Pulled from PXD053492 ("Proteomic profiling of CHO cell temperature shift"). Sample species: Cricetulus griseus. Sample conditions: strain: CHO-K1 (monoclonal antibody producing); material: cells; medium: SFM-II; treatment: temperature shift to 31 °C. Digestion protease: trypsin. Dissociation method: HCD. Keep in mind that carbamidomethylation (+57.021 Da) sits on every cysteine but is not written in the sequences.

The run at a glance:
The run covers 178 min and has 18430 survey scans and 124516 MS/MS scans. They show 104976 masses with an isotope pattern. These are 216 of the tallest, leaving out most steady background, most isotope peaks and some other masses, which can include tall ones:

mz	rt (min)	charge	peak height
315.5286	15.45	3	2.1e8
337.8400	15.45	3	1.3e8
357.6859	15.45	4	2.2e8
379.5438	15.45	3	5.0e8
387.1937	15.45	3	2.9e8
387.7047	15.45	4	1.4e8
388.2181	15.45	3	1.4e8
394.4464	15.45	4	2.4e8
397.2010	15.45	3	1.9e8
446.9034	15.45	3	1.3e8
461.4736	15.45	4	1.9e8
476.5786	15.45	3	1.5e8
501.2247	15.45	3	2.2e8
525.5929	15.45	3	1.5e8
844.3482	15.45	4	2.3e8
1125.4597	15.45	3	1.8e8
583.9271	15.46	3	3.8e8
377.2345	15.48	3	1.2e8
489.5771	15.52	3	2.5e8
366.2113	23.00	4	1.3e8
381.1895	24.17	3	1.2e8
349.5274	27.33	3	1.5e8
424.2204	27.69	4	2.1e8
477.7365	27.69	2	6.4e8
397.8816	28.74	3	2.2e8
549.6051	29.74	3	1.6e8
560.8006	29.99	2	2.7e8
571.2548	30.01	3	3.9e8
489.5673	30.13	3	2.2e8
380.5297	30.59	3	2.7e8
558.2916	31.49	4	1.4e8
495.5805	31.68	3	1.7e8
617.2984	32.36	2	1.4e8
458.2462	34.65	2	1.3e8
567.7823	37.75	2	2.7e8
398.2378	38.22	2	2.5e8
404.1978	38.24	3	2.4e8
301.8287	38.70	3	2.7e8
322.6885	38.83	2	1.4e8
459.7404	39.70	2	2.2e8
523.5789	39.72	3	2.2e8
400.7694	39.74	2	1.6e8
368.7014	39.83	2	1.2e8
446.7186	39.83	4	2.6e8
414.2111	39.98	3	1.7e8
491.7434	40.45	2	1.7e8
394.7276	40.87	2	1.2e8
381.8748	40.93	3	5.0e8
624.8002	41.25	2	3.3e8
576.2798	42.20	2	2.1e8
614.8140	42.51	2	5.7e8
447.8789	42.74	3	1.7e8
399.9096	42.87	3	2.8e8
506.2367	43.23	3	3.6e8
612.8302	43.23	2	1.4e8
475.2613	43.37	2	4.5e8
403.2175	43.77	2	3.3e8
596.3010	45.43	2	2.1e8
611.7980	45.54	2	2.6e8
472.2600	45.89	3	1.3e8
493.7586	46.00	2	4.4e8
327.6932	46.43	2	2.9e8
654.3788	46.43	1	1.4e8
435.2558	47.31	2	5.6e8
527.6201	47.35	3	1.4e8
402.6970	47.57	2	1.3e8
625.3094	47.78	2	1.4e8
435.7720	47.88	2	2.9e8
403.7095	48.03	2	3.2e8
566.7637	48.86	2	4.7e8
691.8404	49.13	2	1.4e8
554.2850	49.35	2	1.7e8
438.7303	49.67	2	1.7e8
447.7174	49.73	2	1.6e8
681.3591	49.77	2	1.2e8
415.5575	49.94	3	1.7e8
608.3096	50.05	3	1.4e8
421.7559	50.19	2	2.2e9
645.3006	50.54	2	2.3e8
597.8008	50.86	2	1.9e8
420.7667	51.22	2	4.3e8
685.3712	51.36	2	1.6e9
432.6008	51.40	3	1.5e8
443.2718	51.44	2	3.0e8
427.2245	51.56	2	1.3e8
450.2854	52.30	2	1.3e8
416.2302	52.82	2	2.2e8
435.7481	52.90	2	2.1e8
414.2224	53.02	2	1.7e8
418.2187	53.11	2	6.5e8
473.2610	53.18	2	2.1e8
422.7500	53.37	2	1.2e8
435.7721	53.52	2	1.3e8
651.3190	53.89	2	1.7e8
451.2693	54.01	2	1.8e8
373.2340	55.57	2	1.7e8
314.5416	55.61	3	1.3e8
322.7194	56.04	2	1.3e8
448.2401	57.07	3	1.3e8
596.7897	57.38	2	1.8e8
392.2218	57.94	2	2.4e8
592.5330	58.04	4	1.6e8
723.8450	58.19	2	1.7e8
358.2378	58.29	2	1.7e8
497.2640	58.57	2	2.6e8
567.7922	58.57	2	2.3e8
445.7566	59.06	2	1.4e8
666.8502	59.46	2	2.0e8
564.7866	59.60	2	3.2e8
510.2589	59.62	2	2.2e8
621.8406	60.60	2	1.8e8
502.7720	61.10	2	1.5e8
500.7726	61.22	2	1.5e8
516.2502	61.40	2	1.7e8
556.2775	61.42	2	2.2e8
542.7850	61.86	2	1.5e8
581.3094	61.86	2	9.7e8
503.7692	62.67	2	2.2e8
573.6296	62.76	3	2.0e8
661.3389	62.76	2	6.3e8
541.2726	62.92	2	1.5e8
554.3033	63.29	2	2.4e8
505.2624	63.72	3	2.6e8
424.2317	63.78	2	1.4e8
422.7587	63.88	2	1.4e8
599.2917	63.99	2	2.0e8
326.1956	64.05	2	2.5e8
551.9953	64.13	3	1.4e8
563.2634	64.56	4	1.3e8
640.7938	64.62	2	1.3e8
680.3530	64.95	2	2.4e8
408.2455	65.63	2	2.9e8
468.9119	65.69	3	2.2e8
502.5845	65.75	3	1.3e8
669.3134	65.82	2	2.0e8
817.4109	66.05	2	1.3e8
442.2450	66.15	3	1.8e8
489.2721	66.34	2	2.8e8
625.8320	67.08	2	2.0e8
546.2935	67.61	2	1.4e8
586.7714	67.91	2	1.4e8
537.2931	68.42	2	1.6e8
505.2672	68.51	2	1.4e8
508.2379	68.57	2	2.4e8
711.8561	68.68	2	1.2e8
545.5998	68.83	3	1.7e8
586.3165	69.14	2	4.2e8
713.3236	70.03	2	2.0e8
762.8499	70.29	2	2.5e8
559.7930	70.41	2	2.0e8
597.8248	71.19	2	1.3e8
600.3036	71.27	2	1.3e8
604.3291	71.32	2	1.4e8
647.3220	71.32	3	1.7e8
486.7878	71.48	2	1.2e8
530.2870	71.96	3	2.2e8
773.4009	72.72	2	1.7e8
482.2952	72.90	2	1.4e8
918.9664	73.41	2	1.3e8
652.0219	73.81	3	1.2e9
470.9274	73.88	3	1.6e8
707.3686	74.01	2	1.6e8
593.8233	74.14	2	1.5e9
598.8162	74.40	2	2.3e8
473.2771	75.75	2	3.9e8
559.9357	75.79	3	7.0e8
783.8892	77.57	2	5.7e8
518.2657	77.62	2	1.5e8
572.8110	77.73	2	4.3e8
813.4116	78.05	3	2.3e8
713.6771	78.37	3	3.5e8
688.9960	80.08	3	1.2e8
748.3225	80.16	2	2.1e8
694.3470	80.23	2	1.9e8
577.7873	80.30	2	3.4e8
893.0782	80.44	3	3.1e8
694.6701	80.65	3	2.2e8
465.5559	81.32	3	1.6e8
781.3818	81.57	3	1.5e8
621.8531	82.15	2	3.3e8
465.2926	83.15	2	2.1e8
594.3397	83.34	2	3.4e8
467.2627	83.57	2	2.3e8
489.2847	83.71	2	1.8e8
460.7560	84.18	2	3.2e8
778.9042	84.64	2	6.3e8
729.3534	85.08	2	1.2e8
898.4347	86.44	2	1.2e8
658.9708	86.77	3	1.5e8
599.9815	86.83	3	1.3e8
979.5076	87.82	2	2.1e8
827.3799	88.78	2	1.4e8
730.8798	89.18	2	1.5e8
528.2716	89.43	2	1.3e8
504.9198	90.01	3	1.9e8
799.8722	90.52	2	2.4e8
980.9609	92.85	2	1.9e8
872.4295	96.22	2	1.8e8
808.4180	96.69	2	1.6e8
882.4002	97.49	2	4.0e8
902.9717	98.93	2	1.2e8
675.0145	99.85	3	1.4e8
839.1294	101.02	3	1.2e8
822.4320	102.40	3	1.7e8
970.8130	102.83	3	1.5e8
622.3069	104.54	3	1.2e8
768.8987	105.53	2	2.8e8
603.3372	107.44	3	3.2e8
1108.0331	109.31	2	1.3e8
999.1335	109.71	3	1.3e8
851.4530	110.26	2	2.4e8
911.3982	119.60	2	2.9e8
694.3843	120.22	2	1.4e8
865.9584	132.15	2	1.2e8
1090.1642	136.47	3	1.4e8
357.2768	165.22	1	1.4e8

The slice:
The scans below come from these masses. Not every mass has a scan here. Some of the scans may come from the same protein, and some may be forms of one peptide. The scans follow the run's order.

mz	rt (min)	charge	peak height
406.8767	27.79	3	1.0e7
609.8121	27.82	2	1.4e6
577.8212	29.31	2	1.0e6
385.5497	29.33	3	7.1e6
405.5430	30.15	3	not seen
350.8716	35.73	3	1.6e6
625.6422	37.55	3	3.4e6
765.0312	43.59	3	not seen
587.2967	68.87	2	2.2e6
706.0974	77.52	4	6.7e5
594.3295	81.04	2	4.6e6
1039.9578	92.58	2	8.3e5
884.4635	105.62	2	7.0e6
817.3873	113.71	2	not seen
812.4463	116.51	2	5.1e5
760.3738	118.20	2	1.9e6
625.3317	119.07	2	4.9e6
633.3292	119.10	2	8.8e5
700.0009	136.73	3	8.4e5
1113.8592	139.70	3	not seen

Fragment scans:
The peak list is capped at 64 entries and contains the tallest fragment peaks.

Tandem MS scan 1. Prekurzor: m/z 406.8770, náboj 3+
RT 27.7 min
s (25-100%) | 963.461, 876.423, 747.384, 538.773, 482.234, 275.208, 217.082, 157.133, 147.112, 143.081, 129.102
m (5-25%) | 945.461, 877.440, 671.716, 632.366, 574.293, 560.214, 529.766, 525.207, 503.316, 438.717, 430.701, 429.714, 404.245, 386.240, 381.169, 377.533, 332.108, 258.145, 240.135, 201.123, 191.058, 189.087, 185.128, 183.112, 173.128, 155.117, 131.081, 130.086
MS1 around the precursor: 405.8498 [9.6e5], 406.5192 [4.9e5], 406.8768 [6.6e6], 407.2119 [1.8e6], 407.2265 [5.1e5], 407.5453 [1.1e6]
Peak identities:
* 147.11 = y1
* 275.21 = y2
* 404.25 = y3
* 503.32 = y4
* 632.37 = y5
* 747.38 = y6
* 876.42 = y7
* 438.72 = y7^2+
* 963.46 = y8
* 482.23 = y8^2+
* 538.77 = y9^2+
* 574.29 = y10^2+
* 143.08 = b2
* 129.10 = y1-H2O
* 130.09 = y1-NH3
* 386.24 = y3-H2O
* 429.71 = y7-H2O^2+
* 945.46 = y8-H2O
* 529.77 = y9-H2O^2+
* 157.13 = AL-CO internal
* 173.13 = LS-CO internal
* 183.11 = LS-H2O internal
* 185.13 = AL internal
* 189.09 = SE-CO internal
* 201.12 = LS internal
* 217.08 = SE internal
* 240.14 = EK-H2O internal
* 258.15 = EK internal
* 332.11 = SED internal
Best match: AALSEDEVEKK
Confidence: high
Protein: Eukaryotic translation initiation factor 4, gamma 1 (Eif4g1, A0A8C2QPL5)

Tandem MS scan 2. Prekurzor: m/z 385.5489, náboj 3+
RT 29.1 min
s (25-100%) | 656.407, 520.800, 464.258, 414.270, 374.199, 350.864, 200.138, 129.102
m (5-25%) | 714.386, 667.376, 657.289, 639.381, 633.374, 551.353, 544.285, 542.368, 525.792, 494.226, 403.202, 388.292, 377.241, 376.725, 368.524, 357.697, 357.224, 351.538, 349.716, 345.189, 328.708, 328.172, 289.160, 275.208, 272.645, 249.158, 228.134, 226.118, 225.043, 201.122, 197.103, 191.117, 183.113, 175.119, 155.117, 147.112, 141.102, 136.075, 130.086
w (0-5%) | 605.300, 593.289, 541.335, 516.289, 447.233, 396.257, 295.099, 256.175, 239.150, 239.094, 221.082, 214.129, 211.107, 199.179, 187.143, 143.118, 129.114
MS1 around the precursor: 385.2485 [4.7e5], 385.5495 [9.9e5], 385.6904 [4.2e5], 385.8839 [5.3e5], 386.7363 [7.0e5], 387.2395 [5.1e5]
Peak identities:
* 175.12 = y1
* 289.16 = y2
* 403.20 = y3
* 516.29 = y4
* 714.39 = y6
* 357.70 = y6^2+
* 464.26 = y8^2+
* 520.80 = y9^2+
* 228.13 = b2
* 376.73 = b7^2+
* 211.11 = b2-NH3
* 200.14 = a2
* 129.11 = immonium R
Best match: NLGRPTLNNR
Confidence: high
Protein: Eukaryotic translation initiation factor 4, gamma 1 (Eif4g1, A0A8C2QPL5)

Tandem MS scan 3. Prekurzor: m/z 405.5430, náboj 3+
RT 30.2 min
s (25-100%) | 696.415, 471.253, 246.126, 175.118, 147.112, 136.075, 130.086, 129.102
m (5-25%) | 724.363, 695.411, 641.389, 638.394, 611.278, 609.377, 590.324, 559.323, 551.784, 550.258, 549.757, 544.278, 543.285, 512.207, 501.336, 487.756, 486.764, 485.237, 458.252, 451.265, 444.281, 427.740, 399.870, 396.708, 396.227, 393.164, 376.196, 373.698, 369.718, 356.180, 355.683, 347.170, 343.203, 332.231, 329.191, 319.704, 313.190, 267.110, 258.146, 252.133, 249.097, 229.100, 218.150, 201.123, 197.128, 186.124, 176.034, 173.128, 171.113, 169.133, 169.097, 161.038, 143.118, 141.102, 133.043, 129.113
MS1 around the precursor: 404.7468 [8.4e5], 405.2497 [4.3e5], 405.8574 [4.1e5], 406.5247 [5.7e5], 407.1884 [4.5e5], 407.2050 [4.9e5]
Peak identities:
* 147.11 = y1
* 218.15 = y2
* 501.34 = y5
* 638.39 = y6
* 319.70 = y6^2+
* 427.74 = y8^2+
* 471.25 = y9^2+
* 393.16 = b7^2+
* 129.10 = y1-H2O
* 130.09 = y1-NH3
* 201.12 = y2-NH3
* 133.04 = a1
* 246.13 = a2
* 399.87 = precursor-NH3^3+
Best match: CLSSEHAVIAK
Confidence: high
Protein: Ubiquitin carboxyl-terminal hydrolase 28 (Usp28, A0A9J7JN87)

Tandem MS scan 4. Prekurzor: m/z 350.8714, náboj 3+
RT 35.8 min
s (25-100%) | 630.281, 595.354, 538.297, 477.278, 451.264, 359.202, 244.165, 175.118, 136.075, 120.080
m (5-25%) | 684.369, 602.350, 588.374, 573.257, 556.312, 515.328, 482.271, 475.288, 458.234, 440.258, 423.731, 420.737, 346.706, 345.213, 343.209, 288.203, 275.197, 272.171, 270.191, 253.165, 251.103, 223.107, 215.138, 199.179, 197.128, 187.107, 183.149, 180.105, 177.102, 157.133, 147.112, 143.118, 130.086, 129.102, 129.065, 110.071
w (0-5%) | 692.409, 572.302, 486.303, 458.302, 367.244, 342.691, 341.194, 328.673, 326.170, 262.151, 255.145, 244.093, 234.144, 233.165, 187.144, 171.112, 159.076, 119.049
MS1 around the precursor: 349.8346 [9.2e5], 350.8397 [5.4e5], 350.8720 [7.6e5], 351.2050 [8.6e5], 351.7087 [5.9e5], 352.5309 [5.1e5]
Peak identities:
* 175.12 = y1
* 262.15 = y2
* 359.20 = y3
* 180.11 = y3^2+
* 684.37 = y6
* 420.74 = y7^2+
* 477.28 = y8^2+
* 367.24 = b3
* 692.41 = b6
* 346.71 = b6^2+
* 341.19 = y3-H2O
* 183.15 = a2
* 326.17 = PLD internal
* 482.27 = RPLD internal
Best match: PLRPLDPSR
Confidence: high
Protein: Eukaryotic translation initiation factor 4, gamma 1 (Eif4g1, A0A8C2QPL5)

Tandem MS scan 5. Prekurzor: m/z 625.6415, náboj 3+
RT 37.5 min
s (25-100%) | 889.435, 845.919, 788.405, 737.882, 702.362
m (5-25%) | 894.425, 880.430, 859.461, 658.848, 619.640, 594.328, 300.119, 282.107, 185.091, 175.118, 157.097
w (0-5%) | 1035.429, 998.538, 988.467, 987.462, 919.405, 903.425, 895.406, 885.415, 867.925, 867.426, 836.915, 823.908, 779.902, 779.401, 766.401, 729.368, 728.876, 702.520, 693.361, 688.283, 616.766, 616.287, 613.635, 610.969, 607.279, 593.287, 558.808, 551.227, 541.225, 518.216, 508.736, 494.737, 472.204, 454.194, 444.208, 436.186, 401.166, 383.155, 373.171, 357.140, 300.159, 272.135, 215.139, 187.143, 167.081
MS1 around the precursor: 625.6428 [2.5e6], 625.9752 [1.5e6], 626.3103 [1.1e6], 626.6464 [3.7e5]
Peak identities:
* 175.12 = y1
* 859.46 = y8
* 558.81 = y10^2+
* 594.33 = y11^2+
* 658.85 = y12^2+
* 702.36 = y13^2+
* 737.88 = y14^2+
* 788.41 = y15^2+
* 845.92 = y16^2+
* 889.44 = y17^2+
* 185.09 = b2
* 300.12 = b3
* 401.17 = b4
* 472.20 = b5
* 688.28 = b7
* 508.74 = b10^2+
* 272.14 = y2-NH3
* 998.54 = y9-NH3
* 693.36 = y13-H2O^2+
* 728.88 = y14-H2O^2+
* 729.37 = y14-NH3^2+
* 779.40 = y15-H2O^2+
* 836.92 = y16-H2O^2+
* 880.43 = y17-H2O^2+
* 167.08 = b2-H2O
* 282.11 = b3-H2O
* 383.16 = b4-H2O
* 454.19 = b5-H2O
* 541.23 = b6-H2O
* 157.10 = a2
* 373.17 = a4
* 444.21 = a5
* 619.64 = precursor-H2O^3+
* 187.14 = TL-CO internal
* 215.14 = TL internal
* 779.90 = y15-H2O^2+ isotope
Best match: PSDTASEATRPATSTLNR
Confidence: high
Protein: Eukaryotic translation initiation factor 4, gamma 1 (Eif4g1, A0A8C2QPL5)

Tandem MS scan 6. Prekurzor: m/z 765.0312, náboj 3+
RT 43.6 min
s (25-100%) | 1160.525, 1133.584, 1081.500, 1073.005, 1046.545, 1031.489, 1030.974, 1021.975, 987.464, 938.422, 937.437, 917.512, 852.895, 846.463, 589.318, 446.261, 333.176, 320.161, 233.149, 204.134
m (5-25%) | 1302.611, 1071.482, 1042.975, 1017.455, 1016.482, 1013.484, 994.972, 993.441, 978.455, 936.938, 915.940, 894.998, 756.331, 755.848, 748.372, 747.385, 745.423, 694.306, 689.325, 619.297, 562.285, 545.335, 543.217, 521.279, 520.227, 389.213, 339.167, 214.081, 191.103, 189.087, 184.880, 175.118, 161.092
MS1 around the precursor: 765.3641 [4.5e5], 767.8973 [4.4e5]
Peak identities:
* 233.15 = y2
* 589.32 = y6
* 745.42 = y7
* 846.46 = y8
* 917.51 = y9
* 1046.55 = y10
* 1133.58 = y11
* 1031.49 = y22^2+
* 689.33 = b9
* 1160.53 = b14
* 852.90 = b19^2+
* 936.94 = b21^2+
* 987.46 = b22^2+
* 1030.97 = b23^2+
* 1081.50 = b24^2+
* 214.08 = b3-H2O
* 543.22 = b8-H2O
* 1071.48 = b13-H2O
* 978.46 = b22-H2O^2+
* 1021.98 = b23-H2O^2+
* 1073.01 = b24-NH3^2+
* 161.09 = TS-CO internal
* 189.09 = TS internal
* 937.44 = b21^2+ isotope
Best match: GSSGGSGAKPSDTASEATRPATSTL
Confidence: high
Protein: Eukaryotic translation initiation factor 4, gamma 1 (Eif4g1, A0A8C2QPL5)

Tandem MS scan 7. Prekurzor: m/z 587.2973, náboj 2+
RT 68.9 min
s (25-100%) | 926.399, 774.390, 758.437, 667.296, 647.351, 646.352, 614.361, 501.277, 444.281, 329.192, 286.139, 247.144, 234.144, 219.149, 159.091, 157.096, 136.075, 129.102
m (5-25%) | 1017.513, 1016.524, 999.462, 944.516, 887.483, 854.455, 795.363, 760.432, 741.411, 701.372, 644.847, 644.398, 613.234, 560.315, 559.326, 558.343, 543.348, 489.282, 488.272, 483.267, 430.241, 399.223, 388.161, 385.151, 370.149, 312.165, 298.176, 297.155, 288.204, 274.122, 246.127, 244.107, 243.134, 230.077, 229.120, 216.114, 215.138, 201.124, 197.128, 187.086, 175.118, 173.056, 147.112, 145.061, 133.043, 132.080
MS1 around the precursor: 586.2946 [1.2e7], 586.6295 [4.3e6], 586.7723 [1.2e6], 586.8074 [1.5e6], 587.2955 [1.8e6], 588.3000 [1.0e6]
Peak identities:
* 147.11 = y1
* 234.14 = y2
* 444.28 = y4
* 543.35 = y5
* 644.40 = y6
* 758.44 = y7
* 944.52 = y8
* 501.28 = y9^2+
* 173.06 = b2
* 230.08 = b3
* 129.10 = y1-H2O
* 741.41 = y7-NH3
* 613.23 = b6-H2O
* 145.06 = a2
* 298.18 = TVP internal
* 159.09 = immonium W
Best match: DGGWNTVPISK
Confidence: high
Protein: Eukaryotic translation initiation factor 4, gamma 1 (Eif4g1, A0A8C2QPL5)

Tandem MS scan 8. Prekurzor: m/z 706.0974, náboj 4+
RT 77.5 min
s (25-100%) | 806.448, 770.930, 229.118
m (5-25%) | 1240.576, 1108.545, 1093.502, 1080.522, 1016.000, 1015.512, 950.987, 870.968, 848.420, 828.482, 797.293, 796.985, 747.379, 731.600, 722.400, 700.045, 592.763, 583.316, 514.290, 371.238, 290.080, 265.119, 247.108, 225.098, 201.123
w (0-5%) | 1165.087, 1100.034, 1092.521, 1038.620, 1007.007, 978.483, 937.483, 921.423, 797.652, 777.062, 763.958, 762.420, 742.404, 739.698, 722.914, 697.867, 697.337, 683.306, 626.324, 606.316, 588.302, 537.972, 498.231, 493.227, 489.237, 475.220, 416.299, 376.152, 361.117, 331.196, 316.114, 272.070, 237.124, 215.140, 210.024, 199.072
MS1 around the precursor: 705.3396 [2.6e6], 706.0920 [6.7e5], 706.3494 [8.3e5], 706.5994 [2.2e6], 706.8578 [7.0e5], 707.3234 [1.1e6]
Peak identities:
* 416.30 = y3
* 722.40 = y12^2+
* 770.93 = y13^2+
* 514.29 = y13^3+
* 806.45 = y14^2+
* 537.97 = y14^3+
* 870.97 = y15^2+
* 950.99 = y16^2+
* 1015.51 = y17^2+
* 1108.55 = y19^2+
* 1165.09 = y20^2+
* 777.06 = y20^3+
* 229.12 = b2
* 493.23 = b4
* 606.32 = b5
* 921.42 = b8
* 762.42 = y13-NH3^2+
* 1007.01 = y17-NH3^2+
* 1100.03 = y19-NH3^2+
* 475.22 = b4-H2O
* 588.30 = b5-H2O
* 201.12 = a2
* 215.14 = TL internal
* 237.12 = YT-CO internal
* 247.11 = YT-H2O internal
* 265.12 = YT internal
* 272.07 = EC-H2O internal
* 290.08 = EC internal
* 316.11 = GEE internal
* 361.12 = CEA internal
Best match: VEYTLGEECEAPGQRPLAFEELRK
Confidence: fairly high
Protein: Eukaryotic translation initiation factor 4, gamma 1 (Eif4g1, A0A8C2QPL5)

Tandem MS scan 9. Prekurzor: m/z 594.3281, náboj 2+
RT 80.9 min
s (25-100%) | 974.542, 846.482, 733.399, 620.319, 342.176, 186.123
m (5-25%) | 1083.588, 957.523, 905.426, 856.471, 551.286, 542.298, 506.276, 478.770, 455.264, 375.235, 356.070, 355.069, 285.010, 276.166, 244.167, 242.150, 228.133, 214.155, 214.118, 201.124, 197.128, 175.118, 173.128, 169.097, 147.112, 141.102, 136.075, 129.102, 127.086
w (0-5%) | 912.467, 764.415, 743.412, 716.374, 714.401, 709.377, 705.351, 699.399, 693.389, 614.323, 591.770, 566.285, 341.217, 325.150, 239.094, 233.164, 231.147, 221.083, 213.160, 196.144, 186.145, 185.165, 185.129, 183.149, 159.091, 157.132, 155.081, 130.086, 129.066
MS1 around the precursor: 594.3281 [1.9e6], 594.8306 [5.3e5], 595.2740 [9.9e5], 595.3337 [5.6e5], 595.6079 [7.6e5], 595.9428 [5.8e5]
Peak identities:
* 175.12 = y1
* 276.17 = y2
* 375.24 = y3
* 506.28 = y4
* 620.32 = y5
* 733.40 = y6
* 846.48 = y7
* 974.54 = y8
* 214.12 = b2
* 342.18 = b3
* 455.26 = b4
* 716.37 = y6-NH3
* 957.52 = y8-NH3
* 478.77 = y8-H2O^2+
* 325.15 = b3-NH3
* 186.12 = a2
* 173.13 = VT-CO internal
* 201.12 = VT internal
* 214.16 = QI-CO internal
* 228.13 = VQ internal
* 242.15 = QI internal
* 341.22 = VQI internal
Best match: NVQILNMVTR
Confidence: high
Protein: Mitochondrial import inner membrane translocase subunit TIM23 (LOC100768872, A0A8C2QNX5)

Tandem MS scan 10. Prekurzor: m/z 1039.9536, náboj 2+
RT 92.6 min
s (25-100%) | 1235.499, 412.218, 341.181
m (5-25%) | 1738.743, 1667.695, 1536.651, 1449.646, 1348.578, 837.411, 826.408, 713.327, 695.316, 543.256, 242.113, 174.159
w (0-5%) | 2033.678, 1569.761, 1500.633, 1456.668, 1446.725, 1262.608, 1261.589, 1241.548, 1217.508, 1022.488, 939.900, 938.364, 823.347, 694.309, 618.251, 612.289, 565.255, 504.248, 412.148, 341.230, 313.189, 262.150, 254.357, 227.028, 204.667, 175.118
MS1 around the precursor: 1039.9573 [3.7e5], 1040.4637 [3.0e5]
Peak identities:
* 175.12 = y1
* 262.15 = y2
* 565.26 = y5
* 823.35 = y7
* 938.36 = y8
* 1235.50 = y11
* 618.25 = y11^2+
* 1348.58 = y12
* 1449.65 = y13
* 1536.65 = y14
* 1667.70 = y15
* 1738.74 = y16
* 242.11 = b2
* 341.18 = b3
* 412.22 = b4
* 543.26 = b5
* 713.33 = b7-H2O
* 826.41 = b8-H2O
* 313.19 = a3
Best match: [+42.0106]-AQVAMSTLPAEDEESSESR
Confidence: high
Protein: General transcription factor II-I-like protein (H671_4g12628, A0A061I3X4)

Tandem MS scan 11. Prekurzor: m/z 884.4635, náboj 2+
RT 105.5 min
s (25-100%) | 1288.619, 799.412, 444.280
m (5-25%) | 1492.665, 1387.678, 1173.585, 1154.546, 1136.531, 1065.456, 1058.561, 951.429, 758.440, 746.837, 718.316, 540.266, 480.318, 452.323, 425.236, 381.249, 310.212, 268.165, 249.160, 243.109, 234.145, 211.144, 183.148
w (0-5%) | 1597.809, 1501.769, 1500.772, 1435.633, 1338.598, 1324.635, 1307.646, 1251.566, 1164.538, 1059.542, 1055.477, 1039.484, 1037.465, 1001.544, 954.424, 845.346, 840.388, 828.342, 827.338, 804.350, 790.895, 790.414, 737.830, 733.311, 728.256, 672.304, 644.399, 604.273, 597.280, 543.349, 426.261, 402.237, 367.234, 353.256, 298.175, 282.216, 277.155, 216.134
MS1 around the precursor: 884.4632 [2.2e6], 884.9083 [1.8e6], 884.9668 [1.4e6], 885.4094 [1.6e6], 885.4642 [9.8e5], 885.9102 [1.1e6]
Compared with scan 7, this peptide measures about 594.33 Da heavier. The peaks in common include that scan's y2, y4, y5, y6 and y7.
Peak identities:
* 234.15 = y2
* 444.28 = y4
* 543.35 = y5
* 644.40 = y6
* 758.44 = y7
* 1001.54 = y9
* 1058.56 = y10
* 1173.59 = y11
* 1288.62 = y12
* 1387.68 = y13
* 1500.77 = y14
* 1597.81 = y15
* 799.41 = y15^2+
* 268.17 = b3
* 381.25 = b4
* 480.32 = b5
* 216.13 = y2-H2O
* 790.41 = y15-H2O^2+
* 790.90 = y15-NH3^2+
* 353.26 = a4
* 452.32 = a5
* 183.15 = LP-CO internal
* 211.14 = LP internal
* 298.18 = TVP internal
* 310.21 = PLV internal
* 425.24 = PLVD internal
* 540.27 = PLVDD internal
* 1501.77 = y14 isotope
Best match: GLPLVDDGGWNTVPISK
Confidence: high
Protein: Eukaryotic translation initiation factor 4, gamma 1 (Eif4g1, A0A8C2QPL5)

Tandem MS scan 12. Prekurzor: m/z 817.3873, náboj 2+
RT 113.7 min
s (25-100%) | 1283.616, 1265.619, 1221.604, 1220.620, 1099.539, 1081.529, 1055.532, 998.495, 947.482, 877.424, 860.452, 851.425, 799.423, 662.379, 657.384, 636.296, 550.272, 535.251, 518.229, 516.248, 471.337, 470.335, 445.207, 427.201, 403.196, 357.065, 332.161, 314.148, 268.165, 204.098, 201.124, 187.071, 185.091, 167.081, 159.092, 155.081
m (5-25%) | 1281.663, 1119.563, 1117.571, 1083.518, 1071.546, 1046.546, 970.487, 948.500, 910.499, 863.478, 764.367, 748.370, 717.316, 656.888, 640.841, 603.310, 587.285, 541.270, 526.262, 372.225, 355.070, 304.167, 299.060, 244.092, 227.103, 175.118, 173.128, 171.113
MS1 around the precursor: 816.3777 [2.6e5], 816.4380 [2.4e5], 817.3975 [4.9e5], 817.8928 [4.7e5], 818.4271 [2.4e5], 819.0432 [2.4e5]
Peak identities:
* 204.10 = y2
* 535.25 = y5
* 636.30 = y6
* 268.17 = b3
* 851.43 = b9
* 998.50 = b10
* 1099.54 = b11
* 1283.62 = b13
* 187.07 = y2-NH3
* 518.23 = y5-NH3
* 1081.53 = b11-H2O
* 1265.62 = b13-H2O
* 1071.55 = a11
* 314.15 = PSF-H2O internal
* 332.16 = PSF internal
* 403.20 = PSFA internal
* 526.26 = PGINSG internal
Best match: LPGINSGPDFTPSFAN
Confidence: medium
Protein: Eukaryotic translation initiation factor 4, gamma 1 (Eif4g1, A0A8C2QPL5), if the peptide is right

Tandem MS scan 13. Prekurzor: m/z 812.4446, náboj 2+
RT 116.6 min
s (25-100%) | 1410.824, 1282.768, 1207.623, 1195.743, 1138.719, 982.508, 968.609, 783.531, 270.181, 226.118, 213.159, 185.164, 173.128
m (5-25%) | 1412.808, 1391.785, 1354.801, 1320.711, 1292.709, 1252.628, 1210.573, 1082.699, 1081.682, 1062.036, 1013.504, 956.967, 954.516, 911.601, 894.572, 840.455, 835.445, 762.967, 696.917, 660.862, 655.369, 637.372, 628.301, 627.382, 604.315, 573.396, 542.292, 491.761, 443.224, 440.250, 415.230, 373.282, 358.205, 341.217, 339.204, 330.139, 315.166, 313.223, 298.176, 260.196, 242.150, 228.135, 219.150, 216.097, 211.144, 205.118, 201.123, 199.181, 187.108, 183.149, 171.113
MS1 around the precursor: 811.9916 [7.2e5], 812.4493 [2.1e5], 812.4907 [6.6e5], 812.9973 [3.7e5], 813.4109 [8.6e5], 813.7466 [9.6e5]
Peak identities:
* 205.12 = y2
* 835.45 = b7
* 982.51 = b8
* 491.76 = b8^2+
* 1207.62 = b10
* 604.32 = b10^2+
* 1320.71 = b11
* 660.86 = b11^2+
* 187.11 = y2-H2O
* 954.52 = a8
* 1292.71 = a11
Best match: FRPSIAYFPQIVSV
Confidence: low
Protein: Isochorismatase domain-containing protein 2A isoform X2 (LOC100767490, A0A9J7K9I8), if the peptide is right

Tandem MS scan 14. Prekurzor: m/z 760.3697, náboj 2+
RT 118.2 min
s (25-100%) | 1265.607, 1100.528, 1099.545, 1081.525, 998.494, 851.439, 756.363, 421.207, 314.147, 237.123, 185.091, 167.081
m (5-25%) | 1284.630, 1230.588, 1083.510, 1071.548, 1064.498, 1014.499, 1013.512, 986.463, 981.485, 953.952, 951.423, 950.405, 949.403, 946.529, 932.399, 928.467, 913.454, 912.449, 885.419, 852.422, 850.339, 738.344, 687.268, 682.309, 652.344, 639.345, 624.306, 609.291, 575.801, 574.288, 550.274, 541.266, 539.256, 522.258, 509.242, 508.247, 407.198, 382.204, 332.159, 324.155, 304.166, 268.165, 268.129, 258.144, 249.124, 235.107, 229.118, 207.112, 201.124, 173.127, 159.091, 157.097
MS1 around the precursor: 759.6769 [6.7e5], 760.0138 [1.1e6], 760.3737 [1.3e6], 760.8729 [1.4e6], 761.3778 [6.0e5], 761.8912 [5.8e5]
Peak identities:
* 237.12 = y2
* 324.16 = y3
* 421.21 = y4
* 522.26 = y5
* 268.17 = b3
* 639.35 = b7
* 851.44 = b9
* 998.49 = b10
* 1099.55 = b11
* 1081.53 = b11-H2O
* 1265.61 = b13-H2O
* 1071.55 = a11
* 314.15 = PSF-H2O internal
* 332.16 = PSF internal
Best match: LPGINSGPDFTPSFA
Confidence: high
Protein: Eukaryotic translation initiation factor 4, gamma 1 (Eif4g1, A0A8C2QPL5)

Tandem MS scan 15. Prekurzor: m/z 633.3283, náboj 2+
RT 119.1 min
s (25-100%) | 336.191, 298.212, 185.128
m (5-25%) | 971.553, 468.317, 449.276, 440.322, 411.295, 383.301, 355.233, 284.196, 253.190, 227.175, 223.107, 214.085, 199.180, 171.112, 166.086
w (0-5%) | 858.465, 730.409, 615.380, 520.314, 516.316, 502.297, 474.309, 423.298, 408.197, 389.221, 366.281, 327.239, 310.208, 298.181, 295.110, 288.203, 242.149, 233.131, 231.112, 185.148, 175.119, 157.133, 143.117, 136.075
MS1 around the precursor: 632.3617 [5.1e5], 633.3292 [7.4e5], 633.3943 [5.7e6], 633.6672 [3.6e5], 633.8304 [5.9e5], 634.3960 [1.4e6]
Peak identities:
* 175.12 = y1
* 288.20 = y2
* 516.32 = y4
* 615.38 = y5
* 730.41 = y6
* 858.47 = y7
* 971.55 = y8
* 295.11 = b2
* 408.20 = b3
* 231.11 = b2-CH4SO
Best match: FM[+15.9949]LQDVLDLR
Confidence: medium
Alternative assignments: FM[+15.9949]LQDVIDLR (very low)
Protein: Eukaryotic translation initiation factor 4, gamma 1 (Eif4g1, A0A8C2QPL5)

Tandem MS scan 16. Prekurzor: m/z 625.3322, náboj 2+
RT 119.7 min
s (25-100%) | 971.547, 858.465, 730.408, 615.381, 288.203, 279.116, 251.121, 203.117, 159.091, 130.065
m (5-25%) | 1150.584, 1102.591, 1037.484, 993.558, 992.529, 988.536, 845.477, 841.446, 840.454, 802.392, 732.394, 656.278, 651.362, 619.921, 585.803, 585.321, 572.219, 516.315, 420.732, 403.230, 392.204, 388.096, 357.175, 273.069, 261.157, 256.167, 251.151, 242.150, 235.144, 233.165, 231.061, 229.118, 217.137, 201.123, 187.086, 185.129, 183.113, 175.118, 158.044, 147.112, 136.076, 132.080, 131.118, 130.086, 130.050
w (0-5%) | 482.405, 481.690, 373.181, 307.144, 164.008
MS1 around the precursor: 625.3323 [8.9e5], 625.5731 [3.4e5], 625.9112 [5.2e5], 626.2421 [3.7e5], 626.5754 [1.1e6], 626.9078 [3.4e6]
Peak identities:
* 175.12 = y1
* 288.20 = y2
* 403.23 = y3
* 516.32 = y4
* 615.38 = y5
* 730.41 = y6
* 858.47 = y7
* 971.55 = y8
* 1102.59 = y9
* 279.12 = b2
* 392.20 = b3
* 840.45 = y7-H2O
* 841.45 = y7-NH3
* 420.73 = y7-H2O^2+
* 251.12 = a2
* 201.12 = LD-CO internal
* 229.12 = LD internal
* 242.15 = LQ internal
* 357.18 = LQD internal
Best match: FMLQDVLDLR
Confidence: medium
Alternative assignments: FMLQDVIDLR (very low)
Protein: Eukaryotic translation initiation factor 4, gamma 1 (Eif4g1, A0A8C2QPL5)

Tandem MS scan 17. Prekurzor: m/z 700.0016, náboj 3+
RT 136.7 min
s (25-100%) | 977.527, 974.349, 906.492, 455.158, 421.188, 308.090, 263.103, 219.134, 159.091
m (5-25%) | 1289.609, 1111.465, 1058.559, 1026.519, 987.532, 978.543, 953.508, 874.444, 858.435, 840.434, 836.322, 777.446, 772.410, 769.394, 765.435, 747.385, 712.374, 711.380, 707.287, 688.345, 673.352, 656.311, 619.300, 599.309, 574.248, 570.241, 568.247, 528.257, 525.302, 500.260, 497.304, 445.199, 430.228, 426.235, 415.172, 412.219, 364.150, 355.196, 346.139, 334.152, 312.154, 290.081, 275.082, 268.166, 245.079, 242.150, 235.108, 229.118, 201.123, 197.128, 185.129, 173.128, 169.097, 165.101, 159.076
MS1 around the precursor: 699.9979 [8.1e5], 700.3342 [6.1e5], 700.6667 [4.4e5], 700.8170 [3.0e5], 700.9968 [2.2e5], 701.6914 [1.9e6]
Peak identities:
* 219.13 = y2
* 711.38 = y6
* 874.44 = y7
* 987.53 = y8
* 1058.56 = y9
* 263.10 = b2
* 364.15 = b3
* 707.29 = b6
* 1111.47 = b9
* 201.12 = y2-H2O
* 346.14 = b3-H2O
* 574.25 = b5-H2O
* 235.11 = a2
* 415.17 = YNH internal
* 528.26 = LYNH internal
* 159.09 = immonium W
Best match: FDTVEDFWALYNHIQLS
Confidence: high
Protein: Eukaryotic translation initiation factor 4E (Eif4e, A0A9J7KDQ3)

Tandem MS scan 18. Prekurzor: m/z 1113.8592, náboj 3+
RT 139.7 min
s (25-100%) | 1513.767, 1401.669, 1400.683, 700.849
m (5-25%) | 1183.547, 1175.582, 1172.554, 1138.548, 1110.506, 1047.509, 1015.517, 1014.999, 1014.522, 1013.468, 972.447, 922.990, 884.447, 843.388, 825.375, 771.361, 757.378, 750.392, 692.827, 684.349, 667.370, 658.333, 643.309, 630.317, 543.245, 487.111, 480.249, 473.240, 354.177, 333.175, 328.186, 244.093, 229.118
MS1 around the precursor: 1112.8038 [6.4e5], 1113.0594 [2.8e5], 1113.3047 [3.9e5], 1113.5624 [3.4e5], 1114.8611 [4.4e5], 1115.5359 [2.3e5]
Peak identities:
* 333.18 = y3
* 480.25 = y4
* 643.31 = y5
* 771.36 = y6
* 884.45 = y7
* 1047.51 = y8
* 1175.58 = y9
* 1400.68 = y11
* 700.85 = y11^2+
* 1513.77 = y12
* 757.38 = y12^2+
* 543.25 = b5
* 843.39 = b8
* 825.38 = b8-H2O
* 972.45 = b9-H2O
* 229.12 = VE internal
* 244.09 = NE internal
* 354.18 = PQQ internal
Best match: GVEEQTQAFFEGFNEILPQQYLQYFDAK
Confidence: fairly high
Protein: E3 ubiquitin-protein ligase (A0A8C2MMI2)

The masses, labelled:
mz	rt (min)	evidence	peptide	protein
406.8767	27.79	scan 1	AALSEDEVEKK	Eif4g1
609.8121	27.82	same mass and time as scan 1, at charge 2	AALSEDEVEKK	Eif4g1
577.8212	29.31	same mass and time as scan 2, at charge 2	NLGRPTLNNR	Eif4g1
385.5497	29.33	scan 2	NLGRPTLNNR	Eif4g1
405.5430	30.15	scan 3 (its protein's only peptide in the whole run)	CLSSEHAVIAK	Usp28 (rests on one peptide)
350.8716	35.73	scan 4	PLRPLDPSR	Eif4g1
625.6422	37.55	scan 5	PSDTASEATRPATSTLNR	Eif4g1
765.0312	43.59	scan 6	GSSGGSGAKPSDTASEATRPATSTL	Eif4g1
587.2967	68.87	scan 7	DGGWNTVPISK	Eif4g1
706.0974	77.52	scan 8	VEYTLGEECEAPGQRPLAFEELRK	Eif4g1
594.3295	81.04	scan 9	NVQILNMVTR	Mitochondrial import inner membrane translocase subunit TIM23 (A0A8C2QNX5)
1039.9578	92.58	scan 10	[+42.0106]-AQVAMSTLPAEDEESSESR	General transcription factor II-I-like protein (A0A061I3X4)
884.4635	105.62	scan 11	GLPLVDDGGWNTVPISK	Eif4g1
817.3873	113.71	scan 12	LPGINSGPDFTPSFAN (uncertain)	Eif4g1, if the peptide is right
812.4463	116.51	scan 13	FRPSIAYFPQIVSV (uncertain)	Isochorismatase domain-containing protein 2A isoform X2 (A0A9J7K9I8), if the peptide is right
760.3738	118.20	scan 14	LPGINSGPDFTPSFA	Eif4g1
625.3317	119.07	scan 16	FMLQDVLDLR (I or L uncertain)	Eif4g1
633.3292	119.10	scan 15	FM[+15.9949]LQDVLDLR (I or L uncertain)	Eif4g1
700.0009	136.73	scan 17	FDTVEDFWALYNHIQLS	Eif4e
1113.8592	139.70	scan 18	GVEEQTQAFFEGFNEILPQQYLQYFDAK	E3 ubiquitin-protein ligase (A0A8C2MMI2)

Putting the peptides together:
- Scans 1, 2, 4, 5, 6, 7, 8, 11, 14, 15 and 16: 10 peptides of Eukaryotic translation initiation factor 4, gamma 1 (Eif4g1, A0A8C2QPL5). These scans cover residues 646-679, 975-984, 1041-1057, 1094-1120, 1231-1241 and 1418-1441 of its 1596 residues. Scan 12 may belong here too.